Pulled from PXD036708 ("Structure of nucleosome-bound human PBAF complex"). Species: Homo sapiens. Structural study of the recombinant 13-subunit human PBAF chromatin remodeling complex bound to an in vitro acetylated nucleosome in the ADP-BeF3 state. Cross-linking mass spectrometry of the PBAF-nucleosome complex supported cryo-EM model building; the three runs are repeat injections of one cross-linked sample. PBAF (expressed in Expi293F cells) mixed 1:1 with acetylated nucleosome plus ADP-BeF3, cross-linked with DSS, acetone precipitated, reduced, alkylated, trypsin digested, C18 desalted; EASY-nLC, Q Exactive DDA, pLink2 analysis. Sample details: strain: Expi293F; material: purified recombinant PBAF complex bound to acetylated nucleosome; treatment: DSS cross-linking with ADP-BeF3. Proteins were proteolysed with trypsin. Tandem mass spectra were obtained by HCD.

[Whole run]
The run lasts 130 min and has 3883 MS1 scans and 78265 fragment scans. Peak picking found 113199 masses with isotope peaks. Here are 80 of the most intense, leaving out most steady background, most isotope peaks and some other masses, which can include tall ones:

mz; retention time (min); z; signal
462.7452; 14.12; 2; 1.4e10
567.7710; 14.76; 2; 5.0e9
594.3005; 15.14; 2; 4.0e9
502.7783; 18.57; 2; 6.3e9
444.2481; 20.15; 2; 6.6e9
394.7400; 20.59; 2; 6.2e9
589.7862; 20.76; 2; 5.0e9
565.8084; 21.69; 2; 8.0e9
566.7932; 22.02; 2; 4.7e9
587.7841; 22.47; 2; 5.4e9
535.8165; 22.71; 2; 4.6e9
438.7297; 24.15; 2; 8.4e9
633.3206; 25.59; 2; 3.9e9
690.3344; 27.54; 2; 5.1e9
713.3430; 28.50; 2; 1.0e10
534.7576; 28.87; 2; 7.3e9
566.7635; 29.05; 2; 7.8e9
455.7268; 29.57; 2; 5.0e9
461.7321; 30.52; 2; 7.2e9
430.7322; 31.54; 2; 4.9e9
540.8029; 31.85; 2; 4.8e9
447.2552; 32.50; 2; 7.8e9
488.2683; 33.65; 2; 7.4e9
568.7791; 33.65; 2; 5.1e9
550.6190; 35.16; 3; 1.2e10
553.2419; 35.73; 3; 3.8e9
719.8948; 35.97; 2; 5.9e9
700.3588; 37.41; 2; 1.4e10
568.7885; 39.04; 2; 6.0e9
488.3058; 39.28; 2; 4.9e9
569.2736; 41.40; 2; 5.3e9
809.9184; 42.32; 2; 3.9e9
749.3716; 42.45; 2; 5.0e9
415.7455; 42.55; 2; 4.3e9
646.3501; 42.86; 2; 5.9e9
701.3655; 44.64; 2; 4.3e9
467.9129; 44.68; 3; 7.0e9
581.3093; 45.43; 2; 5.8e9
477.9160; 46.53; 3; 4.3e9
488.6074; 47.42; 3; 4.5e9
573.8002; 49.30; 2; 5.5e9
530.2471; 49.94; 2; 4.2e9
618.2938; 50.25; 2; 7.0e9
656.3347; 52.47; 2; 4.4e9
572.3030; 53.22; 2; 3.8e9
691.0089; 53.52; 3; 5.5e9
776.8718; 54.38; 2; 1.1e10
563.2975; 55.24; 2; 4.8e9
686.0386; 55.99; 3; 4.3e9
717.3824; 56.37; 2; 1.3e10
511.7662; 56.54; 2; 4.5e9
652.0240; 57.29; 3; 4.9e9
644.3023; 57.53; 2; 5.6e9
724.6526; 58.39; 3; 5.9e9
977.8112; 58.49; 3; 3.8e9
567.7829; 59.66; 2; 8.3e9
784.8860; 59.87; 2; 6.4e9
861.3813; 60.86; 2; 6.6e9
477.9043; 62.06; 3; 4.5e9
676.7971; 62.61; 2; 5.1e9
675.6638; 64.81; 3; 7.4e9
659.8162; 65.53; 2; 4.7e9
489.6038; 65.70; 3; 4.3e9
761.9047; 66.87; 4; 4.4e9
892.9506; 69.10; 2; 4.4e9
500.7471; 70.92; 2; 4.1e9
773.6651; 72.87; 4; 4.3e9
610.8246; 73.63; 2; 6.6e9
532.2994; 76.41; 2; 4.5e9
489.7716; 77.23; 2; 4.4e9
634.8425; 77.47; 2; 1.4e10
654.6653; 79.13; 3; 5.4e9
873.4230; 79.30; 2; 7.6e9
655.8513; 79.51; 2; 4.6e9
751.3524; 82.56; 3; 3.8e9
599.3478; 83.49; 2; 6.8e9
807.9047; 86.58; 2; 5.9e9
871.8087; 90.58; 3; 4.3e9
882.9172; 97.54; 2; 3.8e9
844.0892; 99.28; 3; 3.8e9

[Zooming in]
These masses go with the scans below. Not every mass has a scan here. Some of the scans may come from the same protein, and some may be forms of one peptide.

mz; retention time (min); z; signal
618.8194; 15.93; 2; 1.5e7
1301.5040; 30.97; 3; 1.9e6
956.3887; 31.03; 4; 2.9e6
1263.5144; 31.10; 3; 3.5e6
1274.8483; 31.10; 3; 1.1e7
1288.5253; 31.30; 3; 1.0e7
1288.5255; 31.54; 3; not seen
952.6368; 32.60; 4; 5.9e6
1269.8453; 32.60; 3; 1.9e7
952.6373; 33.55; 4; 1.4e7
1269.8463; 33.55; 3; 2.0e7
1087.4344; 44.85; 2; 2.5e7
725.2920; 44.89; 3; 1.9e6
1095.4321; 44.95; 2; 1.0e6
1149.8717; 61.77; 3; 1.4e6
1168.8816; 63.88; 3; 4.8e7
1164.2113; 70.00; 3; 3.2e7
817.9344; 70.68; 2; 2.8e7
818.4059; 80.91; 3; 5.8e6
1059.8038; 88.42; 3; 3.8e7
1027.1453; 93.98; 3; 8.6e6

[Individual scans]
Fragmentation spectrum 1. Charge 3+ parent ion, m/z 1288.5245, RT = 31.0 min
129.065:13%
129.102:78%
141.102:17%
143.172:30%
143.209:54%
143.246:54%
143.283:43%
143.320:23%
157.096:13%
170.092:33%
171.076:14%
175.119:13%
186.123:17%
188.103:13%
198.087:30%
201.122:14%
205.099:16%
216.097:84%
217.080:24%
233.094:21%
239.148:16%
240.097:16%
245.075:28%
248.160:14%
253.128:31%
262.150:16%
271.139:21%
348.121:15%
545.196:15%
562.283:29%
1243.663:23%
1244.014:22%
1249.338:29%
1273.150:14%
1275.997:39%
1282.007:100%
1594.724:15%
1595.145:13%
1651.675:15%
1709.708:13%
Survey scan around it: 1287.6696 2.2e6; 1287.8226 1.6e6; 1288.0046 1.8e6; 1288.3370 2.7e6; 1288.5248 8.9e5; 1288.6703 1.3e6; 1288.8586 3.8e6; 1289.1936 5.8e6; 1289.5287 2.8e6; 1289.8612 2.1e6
Annotation: -
Interpretation: no confident match

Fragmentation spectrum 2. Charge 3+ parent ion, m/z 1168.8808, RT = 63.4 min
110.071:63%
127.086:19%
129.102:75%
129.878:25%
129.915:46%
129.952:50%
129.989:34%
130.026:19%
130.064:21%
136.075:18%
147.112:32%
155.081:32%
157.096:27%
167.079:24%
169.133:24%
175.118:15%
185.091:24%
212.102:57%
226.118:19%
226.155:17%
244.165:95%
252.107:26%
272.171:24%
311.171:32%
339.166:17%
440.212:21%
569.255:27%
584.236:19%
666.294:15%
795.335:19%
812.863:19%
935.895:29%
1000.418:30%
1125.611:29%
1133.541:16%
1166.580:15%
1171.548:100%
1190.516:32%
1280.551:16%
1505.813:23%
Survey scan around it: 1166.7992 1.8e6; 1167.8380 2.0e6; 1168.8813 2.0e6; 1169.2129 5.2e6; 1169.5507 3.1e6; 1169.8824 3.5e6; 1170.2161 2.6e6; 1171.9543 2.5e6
Annotation:
mz,ion
110.071,imm. H
129.102,y1-H2O
147.112,y1
226.155,y2-H2O
244.165,y2
252.107,b2
311.171,VPN internal
440.212,PNVE internal
569.255,PNVEE internal
584.236,b9^2
666.294,b5
795.335,b6
812.863,b13^2
935.895,b15^2
1000.418,b16^2
1125.611,y10
1190.516,b20^2
1280.551,b10
1505.813,y14
Interpretation: GH[Carbamidomethyl]REEEQEDLTKDMDEPSPVPNVEEVTLPK
Conf.: speculative
Other contenders: [Carbamidomethyl]-GHREEEQEDLTKDMDEPSPVPNVEEVTLPK (speculative)
Same sequence; the site is what is uncertain.
From: SWI/SNF complex subunit SMARCC2 (SMARCC2, Q8TAQ2), if the peptide is right

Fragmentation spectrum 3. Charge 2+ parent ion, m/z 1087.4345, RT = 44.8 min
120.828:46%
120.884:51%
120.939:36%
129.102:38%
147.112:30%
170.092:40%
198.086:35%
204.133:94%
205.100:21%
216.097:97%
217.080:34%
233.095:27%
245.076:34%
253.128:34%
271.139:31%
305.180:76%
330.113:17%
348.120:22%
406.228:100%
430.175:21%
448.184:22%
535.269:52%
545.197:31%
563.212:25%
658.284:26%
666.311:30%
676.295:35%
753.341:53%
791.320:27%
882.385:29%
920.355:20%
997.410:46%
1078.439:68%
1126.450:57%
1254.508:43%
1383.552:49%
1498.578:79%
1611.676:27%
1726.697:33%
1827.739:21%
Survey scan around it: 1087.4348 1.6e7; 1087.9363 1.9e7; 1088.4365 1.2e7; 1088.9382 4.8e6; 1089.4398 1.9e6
Annotation:
mz,ion
129.102,y1-H2O
147.112,y1
198.086,b3-H2O
204.133,y2
205.100,TM-CO internal
216.097,b3
217.080,TD internal
233.095,TM internal
245.076,DE internal
305.180,y3
330.113,MTD-H2O internal
348.120,MTD internal
406.228,y4
430.175,b5-H2O
448.184,b5
535.269,y5
545.197,b6-H2O
563.212,b6
658.284,b7-H2O
666.311,y6
676.295,b7
753.341,y7
791.320,b8
882.385,y8
920.355,b9
997.410,y9
1078.439,precursor-H2O^2
1126.450,y10
1254.508,y11
1383.552,y12
1498.578,y13
1611.676,y14
1726.697,y15
1827.739,y16
Interpretation: GGTMTDLDEQEDESMETTGK
Conf.: firm
From: SWI/SNF complex subunit SMARCC2 (SMARCC2, Q8TAQ2)

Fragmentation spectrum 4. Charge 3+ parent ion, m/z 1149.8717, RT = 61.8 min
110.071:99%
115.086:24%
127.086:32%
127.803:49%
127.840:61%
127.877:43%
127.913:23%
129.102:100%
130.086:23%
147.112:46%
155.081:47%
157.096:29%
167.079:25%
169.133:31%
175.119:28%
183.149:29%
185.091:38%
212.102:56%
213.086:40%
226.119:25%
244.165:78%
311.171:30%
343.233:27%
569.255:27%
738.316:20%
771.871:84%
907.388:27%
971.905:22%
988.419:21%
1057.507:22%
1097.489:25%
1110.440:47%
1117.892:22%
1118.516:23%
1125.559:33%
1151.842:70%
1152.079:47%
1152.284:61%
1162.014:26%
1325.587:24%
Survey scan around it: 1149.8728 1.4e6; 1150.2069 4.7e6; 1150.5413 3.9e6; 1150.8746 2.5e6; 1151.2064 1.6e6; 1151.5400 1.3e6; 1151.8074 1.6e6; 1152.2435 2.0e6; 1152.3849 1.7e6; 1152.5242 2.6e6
Annotation:
mz,ion
110.071,imm. H
129.102,y1-H2O
130.086,y1-NH3
147.112,y1
244.165,y2
311.171,VPN internal
343.233,LTK internal
569.255,PNVEE internal
738.316,b6
907.388,b15^2
971.905,b16^2
1110.440,b9
1162.014,b20^2
Interpretation: GHREEEQEDLTKDMDEPSPVPNVEEVTLPK
Conf.: tentative
From: SWI/SNF complex subunit SMARCC2 (SMARCC2, Q8TAQ2), if the peptide is right

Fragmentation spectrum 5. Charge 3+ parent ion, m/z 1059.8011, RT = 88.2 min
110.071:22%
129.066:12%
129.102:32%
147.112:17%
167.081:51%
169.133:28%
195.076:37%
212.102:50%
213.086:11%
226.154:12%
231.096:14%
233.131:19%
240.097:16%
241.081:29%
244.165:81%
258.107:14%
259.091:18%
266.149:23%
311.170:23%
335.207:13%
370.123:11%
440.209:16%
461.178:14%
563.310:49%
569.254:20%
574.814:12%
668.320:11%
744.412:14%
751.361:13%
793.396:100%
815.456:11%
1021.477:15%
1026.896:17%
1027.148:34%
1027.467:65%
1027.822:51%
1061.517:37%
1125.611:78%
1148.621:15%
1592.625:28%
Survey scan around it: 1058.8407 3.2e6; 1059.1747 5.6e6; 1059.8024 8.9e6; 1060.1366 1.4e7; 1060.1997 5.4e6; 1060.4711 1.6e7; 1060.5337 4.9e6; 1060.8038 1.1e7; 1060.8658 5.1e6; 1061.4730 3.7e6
Annotation:
mz,ion
129.102,y1-H2O
147.112,y1
212.102,PN internal
226.154,y2-H2O
231.096,a2
240.097,EQ-H2O internal
241.081,b2-H2O
244.165,y2
258.107,EQ internal
259.091,b2
311.170,VPN internal
370.123,b3-H2O
440.209,PNVE internal
461.178,PS[Phospho]PV internal
563.310,y10^2
569.254,PNVEE internal
668.320,PNVEEV internal
744.412,y14-H3PO4^2
793.396,y14^2
815.456,y7
1026.896,b17^2
1027.148,precursor-H3PO4^3
1125.611,y10
1592.625,b13
Interpretation: EEEQEDLTKDMDEPS[Phospho]PVPNVEEVTLPK
Conf.: tentative
From: SWI/SNF complex subunit SMARCC2 (SMARCC2, Q8TAQ2), if the peptide is right

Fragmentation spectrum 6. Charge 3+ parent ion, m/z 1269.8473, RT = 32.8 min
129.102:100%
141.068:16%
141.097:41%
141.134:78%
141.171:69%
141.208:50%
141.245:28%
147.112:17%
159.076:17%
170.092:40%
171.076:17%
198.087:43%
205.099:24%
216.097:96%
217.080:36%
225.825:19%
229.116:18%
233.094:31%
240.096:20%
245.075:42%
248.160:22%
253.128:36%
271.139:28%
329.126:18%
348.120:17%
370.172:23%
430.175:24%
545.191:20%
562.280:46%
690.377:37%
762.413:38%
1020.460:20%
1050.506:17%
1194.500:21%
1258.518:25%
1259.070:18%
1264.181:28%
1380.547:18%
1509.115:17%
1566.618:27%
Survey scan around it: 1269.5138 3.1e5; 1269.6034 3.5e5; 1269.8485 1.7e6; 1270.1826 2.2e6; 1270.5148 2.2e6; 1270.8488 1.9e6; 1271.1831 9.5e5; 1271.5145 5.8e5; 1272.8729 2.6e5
Annotation:
mz,ion
129.102,y1-H2O
147.112,y1
198.087,b3-H2O
216.097,b3
248.160,y2
329.126,b4-H2O
348.120,MTD internal
430.175,b5-H2O
562.280,y5
690.377,y6
1020.460,y19^2
1050.506,y10
1258.518,y23^2
1264.181,precursor-NH3^3
1380.547,y25^2
1509.115,y27^2
1566.618,y28^2
Interpretation: GGTMTDLDEQEDESMETTGKDEDENSTGN[Deamidated]KGEQTK
Conf.: good
From: SWI/SNF complex subunit SMARCC2 (SMARCC2, Q8TAQ2)

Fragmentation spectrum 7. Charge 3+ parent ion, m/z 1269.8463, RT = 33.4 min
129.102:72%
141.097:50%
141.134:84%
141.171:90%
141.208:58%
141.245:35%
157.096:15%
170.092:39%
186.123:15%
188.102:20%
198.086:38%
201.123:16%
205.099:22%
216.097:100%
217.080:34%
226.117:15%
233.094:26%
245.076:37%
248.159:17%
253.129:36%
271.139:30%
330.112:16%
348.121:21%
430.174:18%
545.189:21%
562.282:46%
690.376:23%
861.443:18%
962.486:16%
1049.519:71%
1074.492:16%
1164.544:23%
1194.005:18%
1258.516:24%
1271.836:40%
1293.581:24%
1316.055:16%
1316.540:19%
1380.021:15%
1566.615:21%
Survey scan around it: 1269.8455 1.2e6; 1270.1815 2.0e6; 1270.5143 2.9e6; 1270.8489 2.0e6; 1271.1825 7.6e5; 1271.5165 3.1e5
Same precursor as scan 6. A modification may sit on another residue here, which would move the fragments between the two sites. Recurring here: scan 6's b3, y2, y5, y6, y23^2 and y28^2.
Annotation:
mz,ion
129.102,y1-H2O
188.102,a3
198.086,b3-H2O
216.097,b3
248.159,y2
330.112,MTD-H2O internal
348.121,MTD internal
430.174,b5-H2O
562.282,y5
690.376,y6
861.443,y8
962.486,y9
1049.519,y10
1164.544,y11
1194.005,y22^2
1258.516,y23^2
1293.581,y12
1380.021,b25^2
1566.615,y28^2
Interpretation: GGTMTDLDEQEDESMETTGKDEDEN[Deamidated]STGNKGEQTK
Conf.: good
From: SWI/SNF complex subunit SMARCC2 (SMARCC2, Q8TAQ2)

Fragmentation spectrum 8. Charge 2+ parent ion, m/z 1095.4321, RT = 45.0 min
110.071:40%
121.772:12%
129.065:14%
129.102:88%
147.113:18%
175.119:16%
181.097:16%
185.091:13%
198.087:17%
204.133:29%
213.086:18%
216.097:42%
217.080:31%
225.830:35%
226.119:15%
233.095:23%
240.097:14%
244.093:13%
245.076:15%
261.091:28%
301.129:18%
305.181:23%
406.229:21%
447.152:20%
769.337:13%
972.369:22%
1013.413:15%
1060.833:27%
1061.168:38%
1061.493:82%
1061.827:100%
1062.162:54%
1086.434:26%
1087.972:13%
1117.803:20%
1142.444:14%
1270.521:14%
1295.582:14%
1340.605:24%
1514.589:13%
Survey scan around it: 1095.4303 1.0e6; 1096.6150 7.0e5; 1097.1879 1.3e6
Relative to scan 3, the neutral mass is about 16.00 Da heavier. Recurring here: that scan's b3, y1, y2, y3 and y4. Moved by the same mass: scan 3's y7 to 769.337, y9 to 1013.413, y10 to 1142.444, y11 to 1270.521, y13 to 1514.589.
Annotation:
mz,ion
129.102,y1-H2O
147.113,y1
198.087,b3-H2O
204.133,y2
216.097,b3
305.181,y3
406.229,y4
769.337,y7
1013.413,y9
1086.434,precursor-H2O^2
1142.444,y10
1270.521,y11
1514.589,y13
Interpretation: GGTMTDLDEQEDESM[Oxidation]ETTGK
Conf.: firm
From: SWI/SNF complex subunit SMARCC2 (SMARCC2, Q8TAQ2)

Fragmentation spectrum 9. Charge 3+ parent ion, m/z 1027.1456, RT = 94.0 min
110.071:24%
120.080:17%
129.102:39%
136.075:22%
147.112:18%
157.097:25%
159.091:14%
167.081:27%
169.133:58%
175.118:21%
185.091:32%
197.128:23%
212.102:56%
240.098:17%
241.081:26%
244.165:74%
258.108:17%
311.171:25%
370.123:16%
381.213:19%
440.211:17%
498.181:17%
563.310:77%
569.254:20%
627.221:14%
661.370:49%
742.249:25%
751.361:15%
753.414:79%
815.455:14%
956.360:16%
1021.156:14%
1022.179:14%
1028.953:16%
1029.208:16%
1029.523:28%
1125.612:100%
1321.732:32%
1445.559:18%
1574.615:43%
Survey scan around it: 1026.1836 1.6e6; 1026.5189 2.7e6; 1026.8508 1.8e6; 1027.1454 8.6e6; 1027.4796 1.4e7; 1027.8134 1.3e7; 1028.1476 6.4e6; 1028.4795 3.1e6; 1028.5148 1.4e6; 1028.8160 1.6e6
Annotation:
mz,ion
129.102,y1-H2O
147.112,y1
157.097,PS-CO internal
167.081,PS-H2O internal
169.133,PV-CO internal
185.091,PS internal
197.128,PV internal
212.102,PN internal
240.098,EQ-H2O internal
241.081,b2-H2O
244.165,y2
258.108,EQ internal
311.171,VPN internal
370.123,b3-H2O
381.213,PSPV internal
440.211,PNVE internal
498.181,b4-H2O
563.310,y10^2
569.254,PNVEE internal
627.221,b5-H2O
661.370,y12^2
742.249,b6
753.414,y14^2
815.455,y7
1125.612,y10
1321.732,y12
1445.559,b12
1574.615,b13
Interpretation: EEEQED[Dehydrated]LTKDMDEPSPVPNVEEVTLPK
Conf.: speculative
Other contenders: EEEQEDLTKDMD[Dehydrated]EPSPVPNVEEVTLPK (speculative); EEEQEDLTKD[Dehydrated]MDEPSPVPNVEEVTLPK (speculative); EEEQEDLT[Dehydrated]KDMDEPSPVPNVEEVTLPK (speculative)
Same sequence; the site is what is uncertain.
From: SWI/SNF complex subunit SMARCC2 (SMARCC2, Q8TAQ2), if the peptide is right

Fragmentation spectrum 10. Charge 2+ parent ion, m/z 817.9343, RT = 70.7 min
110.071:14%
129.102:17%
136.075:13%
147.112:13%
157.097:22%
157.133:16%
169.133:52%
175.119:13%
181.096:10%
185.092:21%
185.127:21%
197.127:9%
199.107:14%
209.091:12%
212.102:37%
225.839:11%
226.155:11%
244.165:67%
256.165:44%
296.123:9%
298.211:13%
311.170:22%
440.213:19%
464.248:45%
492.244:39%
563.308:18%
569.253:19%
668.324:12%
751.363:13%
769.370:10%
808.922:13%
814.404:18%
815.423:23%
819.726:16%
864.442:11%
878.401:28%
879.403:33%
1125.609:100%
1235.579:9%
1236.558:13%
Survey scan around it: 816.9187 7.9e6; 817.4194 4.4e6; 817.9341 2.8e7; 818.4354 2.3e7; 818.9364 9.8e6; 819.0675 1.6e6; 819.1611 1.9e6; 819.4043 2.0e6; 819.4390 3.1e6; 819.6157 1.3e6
Annotation:
mz,ion
129.102,y1-H2O
147.112,y1
199.107,a2
209.091,b2-H2O
226.155,y2-H2O
244.165,y2
296.123,b3-H2O
311.170,VPN internal
440.213,PNVE internal
492.244,b5-H2O
563.308,y10^2
569.253,PNVEE internal
668.324,PNVEEV internal
808.922,precursor-H2O^2
1125.609,y10
Interpretation: EPSPVPNVEEVTLPK
Conf.: tentative
From: SWI/SNF complex subunit SMARCC2 (SMARCC2, Q8TAQ2), if the peptide is right

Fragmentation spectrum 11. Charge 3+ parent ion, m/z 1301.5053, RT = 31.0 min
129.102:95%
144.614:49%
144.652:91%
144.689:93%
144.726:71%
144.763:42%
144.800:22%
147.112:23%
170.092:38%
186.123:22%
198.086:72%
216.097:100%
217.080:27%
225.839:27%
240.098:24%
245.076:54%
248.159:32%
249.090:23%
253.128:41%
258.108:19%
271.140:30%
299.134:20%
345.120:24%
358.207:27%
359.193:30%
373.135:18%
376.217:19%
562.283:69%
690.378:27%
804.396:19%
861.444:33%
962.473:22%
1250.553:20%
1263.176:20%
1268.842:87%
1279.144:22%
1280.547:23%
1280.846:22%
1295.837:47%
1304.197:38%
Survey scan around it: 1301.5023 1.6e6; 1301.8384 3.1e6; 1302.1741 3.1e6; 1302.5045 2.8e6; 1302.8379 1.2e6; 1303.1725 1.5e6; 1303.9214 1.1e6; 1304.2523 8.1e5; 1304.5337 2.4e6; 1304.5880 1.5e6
Annotation:
mz,ion
129.102,y1-H2O
147.112,y1
198.086,b3-H2O
216.097,b3
248.159,y2
299.134,b4-CH4SO
345.120,b4-H2O
358.207,y3-H2O
359.193,y3-NH3
373.135,DEQ internal
376.217,y3
562.283,y5
690.378,y6
861.444,y8
962.473,y9
1268.842,precursor-H3PO4^3
1295.837,precursor-NH3^3
Interpretation: GGTM[Oxidation]TDLDEQEDESMETTGKDEDENS[Phospho]TGNKGEQTK
Conf.: speculative
Other contenders: GGTM[Oxidation]TDLDEQEDES[Phospho]METTGKDEDENSTGNKGEQTK (speculative)
Same sequence; the site is what is uncertain.
From: SWI/SNF complex subunit SMARCC2 (SMARCC2, Q8TAQ2), if the peptide is right

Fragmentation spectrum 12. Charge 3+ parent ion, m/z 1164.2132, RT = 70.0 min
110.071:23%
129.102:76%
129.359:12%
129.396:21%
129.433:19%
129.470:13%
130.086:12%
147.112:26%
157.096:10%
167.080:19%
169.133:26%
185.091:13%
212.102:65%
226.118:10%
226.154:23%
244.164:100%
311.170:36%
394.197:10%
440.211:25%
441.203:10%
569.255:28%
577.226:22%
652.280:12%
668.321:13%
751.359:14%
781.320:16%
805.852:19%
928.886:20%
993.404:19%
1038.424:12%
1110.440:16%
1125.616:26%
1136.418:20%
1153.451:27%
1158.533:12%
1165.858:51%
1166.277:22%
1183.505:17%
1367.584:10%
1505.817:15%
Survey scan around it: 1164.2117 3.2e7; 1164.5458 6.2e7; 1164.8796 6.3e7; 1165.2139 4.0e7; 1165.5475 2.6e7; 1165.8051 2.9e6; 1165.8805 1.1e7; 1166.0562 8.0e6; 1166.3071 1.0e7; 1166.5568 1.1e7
Annotation:
mz,ion
110.071,imm. H
129.102,y1-H2O
130.086,y1-NH3
147.112,y1
157.096,PS-CO internal
167.080,PS-H2O internal
185.091,PS internal
212.102,PN internal
226.154,y2-H2O
244.164,y2
311.170,VPN internal
394.197,b3
440.211,PNVE internal
569.255,PNVEE internal
577.226,b9^2
652.280,b5
668.321,PNVEEV internal
781.320,b6
805.852,b13^2
928.886,b15^2
993.404,b16^2
1038.424,b8
1125.616,y10
1136.418,b9-NH3
1153.451,b9
1158.533,precursor-NH3^3
1183.505,b20^2
1367.584,b11
1505.817,y14
Interpretation: [Carbamyl]-GHREEEQEDLTKDMDEPSPVPNVEEVTLPK
Conf.: speculative
From: SWI/SNF complex subunit SMARCC2 (SMARCC2, Q8TAQ2), if the peptide is right

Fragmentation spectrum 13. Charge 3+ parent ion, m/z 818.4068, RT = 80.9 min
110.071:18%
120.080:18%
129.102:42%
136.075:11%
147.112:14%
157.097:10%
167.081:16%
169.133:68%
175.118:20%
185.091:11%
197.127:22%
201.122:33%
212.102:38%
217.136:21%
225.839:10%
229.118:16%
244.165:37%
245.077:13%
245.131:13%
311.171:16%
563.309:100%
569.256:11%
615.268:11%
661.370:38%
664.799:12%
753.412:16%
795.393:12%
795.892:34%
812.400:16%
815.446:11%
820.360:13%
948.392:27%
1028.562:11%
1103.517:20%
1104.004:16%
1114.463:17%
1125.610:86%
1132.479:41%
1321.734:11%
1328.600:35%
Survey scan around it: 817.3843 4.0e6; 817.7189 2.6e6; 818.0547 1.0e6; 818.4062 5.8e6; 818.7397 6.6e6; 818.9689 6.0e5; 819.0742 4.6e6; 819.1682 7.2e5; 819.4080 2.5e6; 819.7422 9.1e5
Annotation:
mz,ion
129.102,y1-H2O
147.112,y1
157.097,PS-CO internal
167.081,PS-H2O internal
169.133,PV-CO internal
185.091,PS internal
197.127,PV internal
201.122,a2
212.102,PN internal
229.118,b2
244.165,y2
245.077,DE internal
311.171,VPN internal
563.309,y10^2
569.256,PNVEE internal
615.268,b11^2
661.370,y12^2
664.799,b12^2
753.412,y14^2
812.400,precursor-H2O^3
815.446,y7
948.392,b8
1028.562,y9
1114.463,b10-H2O
1125.610,y10
1132.479,b10
1321.734,y12
1328.600,b12
Interpretation: DLTKDMDEPSPVPNVEEVTLPK
Conf.: good
From: SWI/SNF complex subunit SMARCC2 (SMARCC2, Q8TAQ2)

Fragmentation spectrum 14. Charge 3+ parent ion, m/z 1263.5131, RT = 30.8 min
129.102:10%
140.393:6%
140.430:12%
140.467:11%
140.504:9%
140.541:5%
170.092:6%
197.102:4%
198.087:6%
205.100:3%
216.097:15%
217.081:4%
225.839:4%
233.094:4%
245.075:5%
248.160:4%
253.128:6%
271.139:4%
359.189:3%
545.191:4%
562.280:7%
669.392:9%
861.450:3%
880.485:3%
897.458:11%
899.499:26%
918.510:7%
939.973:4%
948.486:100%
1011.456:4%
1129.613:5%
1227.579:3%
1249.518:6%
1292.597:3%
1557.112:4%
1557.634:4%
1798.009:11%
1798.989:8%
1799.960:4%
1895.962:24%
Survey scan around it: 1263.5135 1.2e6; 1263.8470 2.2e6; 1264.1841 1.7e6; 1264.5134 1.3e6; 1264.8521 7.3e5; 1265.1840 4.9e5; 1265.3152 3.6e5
Annotation: -
Interpretation: unknown

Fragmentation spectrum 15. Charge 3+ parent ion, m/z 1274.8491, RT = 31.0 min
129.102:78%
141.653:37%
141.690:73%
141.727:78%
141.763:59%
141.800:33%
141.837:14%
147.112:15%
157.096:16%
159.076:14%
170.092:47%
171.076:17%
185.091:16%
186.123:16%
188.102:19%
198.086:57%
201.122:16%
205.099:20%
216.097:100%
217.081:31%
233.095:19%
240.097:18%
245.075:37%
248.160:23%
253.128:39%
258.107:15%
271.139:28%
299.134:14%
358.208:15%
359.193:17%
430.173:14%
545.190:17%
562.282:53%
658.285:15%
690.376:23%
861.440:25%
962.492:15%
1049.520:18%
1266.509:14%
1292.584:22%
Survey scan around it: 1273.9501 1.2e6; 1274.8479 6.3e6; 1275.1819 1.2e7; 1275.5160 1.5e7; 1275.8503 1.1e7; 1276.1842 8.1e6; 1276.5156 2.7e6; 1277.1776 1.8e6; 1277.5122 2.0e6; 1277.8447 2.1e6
Relative to scan 6, the neutral mass is about 15.01 Da heavier. The peaks in common include scan 6's b3, y1, y2, y5 and y6.
Annotation:
mz,ion
129.102,y1-H2O
147.112,y1
188.102,a3
198.086,b3-H2O
216.097,b3
248.160,y2
358.208,y3-H2O
359.193,y3-NH3
430.173,b5-H2O
562.282,y5
658.285,b7-H2O
690.376,y6
861.440,y8
962.492,y9
1049.520,y10
Interpretation: GGTMTDLDEQEDESM[Oxidation]ETTGKDEDENSTGNKGEQTK
Conf.: good
From: SWI/SNF complex subunit SMARCC2 (SMARCC2, Q8TAQ2)

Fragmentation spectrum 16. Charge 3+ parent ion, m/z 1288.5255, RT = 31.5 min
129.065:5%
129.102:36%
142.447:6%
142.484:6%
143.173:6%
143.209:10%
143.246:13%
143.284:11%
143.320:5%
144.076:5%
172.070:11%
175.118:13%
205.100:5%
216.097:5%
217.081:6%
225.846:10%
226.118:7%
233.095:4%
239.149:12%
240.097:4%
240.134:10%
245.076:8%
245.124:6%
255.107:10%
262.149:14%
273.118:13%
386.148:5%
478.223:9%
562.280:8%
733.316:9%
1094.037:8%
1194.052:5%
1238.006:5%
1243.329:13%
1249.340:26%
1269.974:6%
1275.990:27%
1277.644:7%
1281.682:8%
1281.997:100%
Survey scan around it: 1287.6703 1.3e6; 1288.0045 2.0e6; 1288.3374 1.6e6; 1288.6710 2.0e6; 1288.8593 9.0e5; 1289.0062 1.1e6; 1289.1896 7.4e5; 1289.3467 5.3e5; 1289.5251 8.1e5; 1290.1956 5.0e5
Annotation:
mz,ion
129.102,y1-H2O
144.076,a2
172.070,b2
245.124,a3
255.107,b3-H2O
273.118,b3
386.148,b4-H2O
562.280,y5
733.316,b7
Interpretation: [Carbamidomethyl]-GGTMTDLDEQEDESMETTGKDEDENSTGNKGEQTK
Conf.: speculative
From: SWI/SNF complex subunit SMARCC2 (SMARCC2, Q8TAQ2), if the peptide is right

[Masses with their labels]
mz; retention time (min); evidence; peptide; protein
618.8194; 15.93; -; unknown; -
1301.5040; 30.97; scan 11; GGTM[Oxidation]TDLDEQEDESMETTGKDEDENS[Phospho]TGNKGEQTK (only a guess); SMARCC2, if the peptide is right
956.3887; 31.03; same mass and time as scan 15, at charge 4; GGTMTDLDEQEDESM[Oxidation]ETTGKDEDENSTGNKGEQTK; SMARCC2
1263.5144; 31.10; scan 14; unknown; -
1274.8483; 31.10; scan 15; GGTMTDLDEQEDESM[Oxidation]ETTGKDEDENSTGNKGEQTK; SMARCC2
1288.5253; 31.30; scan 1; unknown; -
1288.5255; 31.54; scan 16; [Carbamidomethyl]-GGTMTDLDEQEDESMETTGKDEDENSTGNKGEQTK (only a guess); SMARCC2, if the peptide is right
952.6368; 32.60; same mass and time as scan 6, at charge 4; GGTMTDLDEQEDESMETTGKDEDENSTGN[Deamidated]KGEQTK; SMARCC2
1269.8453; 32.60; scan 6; GGTMTDLDEQEDESMETTGKDEDENSTGN[Deamidated]KGEQTK; SMARCC2
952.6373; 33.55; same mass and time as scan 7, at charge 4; GGTMTDLDEQEDESMETTGKDEDEN[Deamidated]STGNKGEQTK; SMARCC2
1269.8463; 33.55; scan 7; GGTMTDLDEQEDESMETTGKDEDEN[Deamidated]STGNKGEQTK; SMARCC2
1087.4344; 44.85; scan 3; GGTMTDLDEQEDESMETTGK; SMARCC2
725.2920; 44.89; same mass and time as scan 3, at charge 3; GGTMTDLDEQEDESMETTGK; SMARCC2
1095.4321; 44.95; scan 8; GGTMTDLDEQEDESM[Oxidation]ETTGK; SMARCC2
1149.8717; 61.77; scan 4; GHREEEQEDLTKDMDEPSPVPNVEEVTLPK (uncertain); SMARCC2, if the peptide is right
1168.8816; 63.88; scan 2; GH[Carbamidomethyl]REEEQEDLTKDMDEPSPVPNVEEVTLPK (only a guess); SMARCC2, if the peptide is right
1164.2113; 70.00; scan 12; [Carbamyl]-GHREEEQEDLTKDMDEPSPVPNVEEVTLPK (only a guess); SMARCC2, if the peptide is right
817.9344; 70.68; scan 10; EPSPVPNVEEVTLPK (uncertain); SMARCC2, if the peptide is right
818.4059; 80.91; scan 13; DLTKDMDEPSPVPNVEEVTLPK; SMARCC2
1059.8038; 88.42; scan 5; EEEQEDLTKDMDEPS[Phospho]PVPNVEEVTLPK (uncertain); SMARCC2, if the peptide is right
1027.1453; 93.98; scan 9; EEEQED[Dehydrated]LTKDMDEPSPVPNVEEVTLPK (only a guess); SMARCC2, if the peptide is right

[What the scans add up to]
- Scans 3, 6, 7, 8, 13 and 15: 3 peptides of SWI/SNF complex subunit SMARCC2 (SMARCC2, Q8TAQ2). These scans cover residues 338-359 and 374-408 of its 1214 residues. Scans 2, 4, 5, 9, 10, 11, 12 and 16 may belong here too.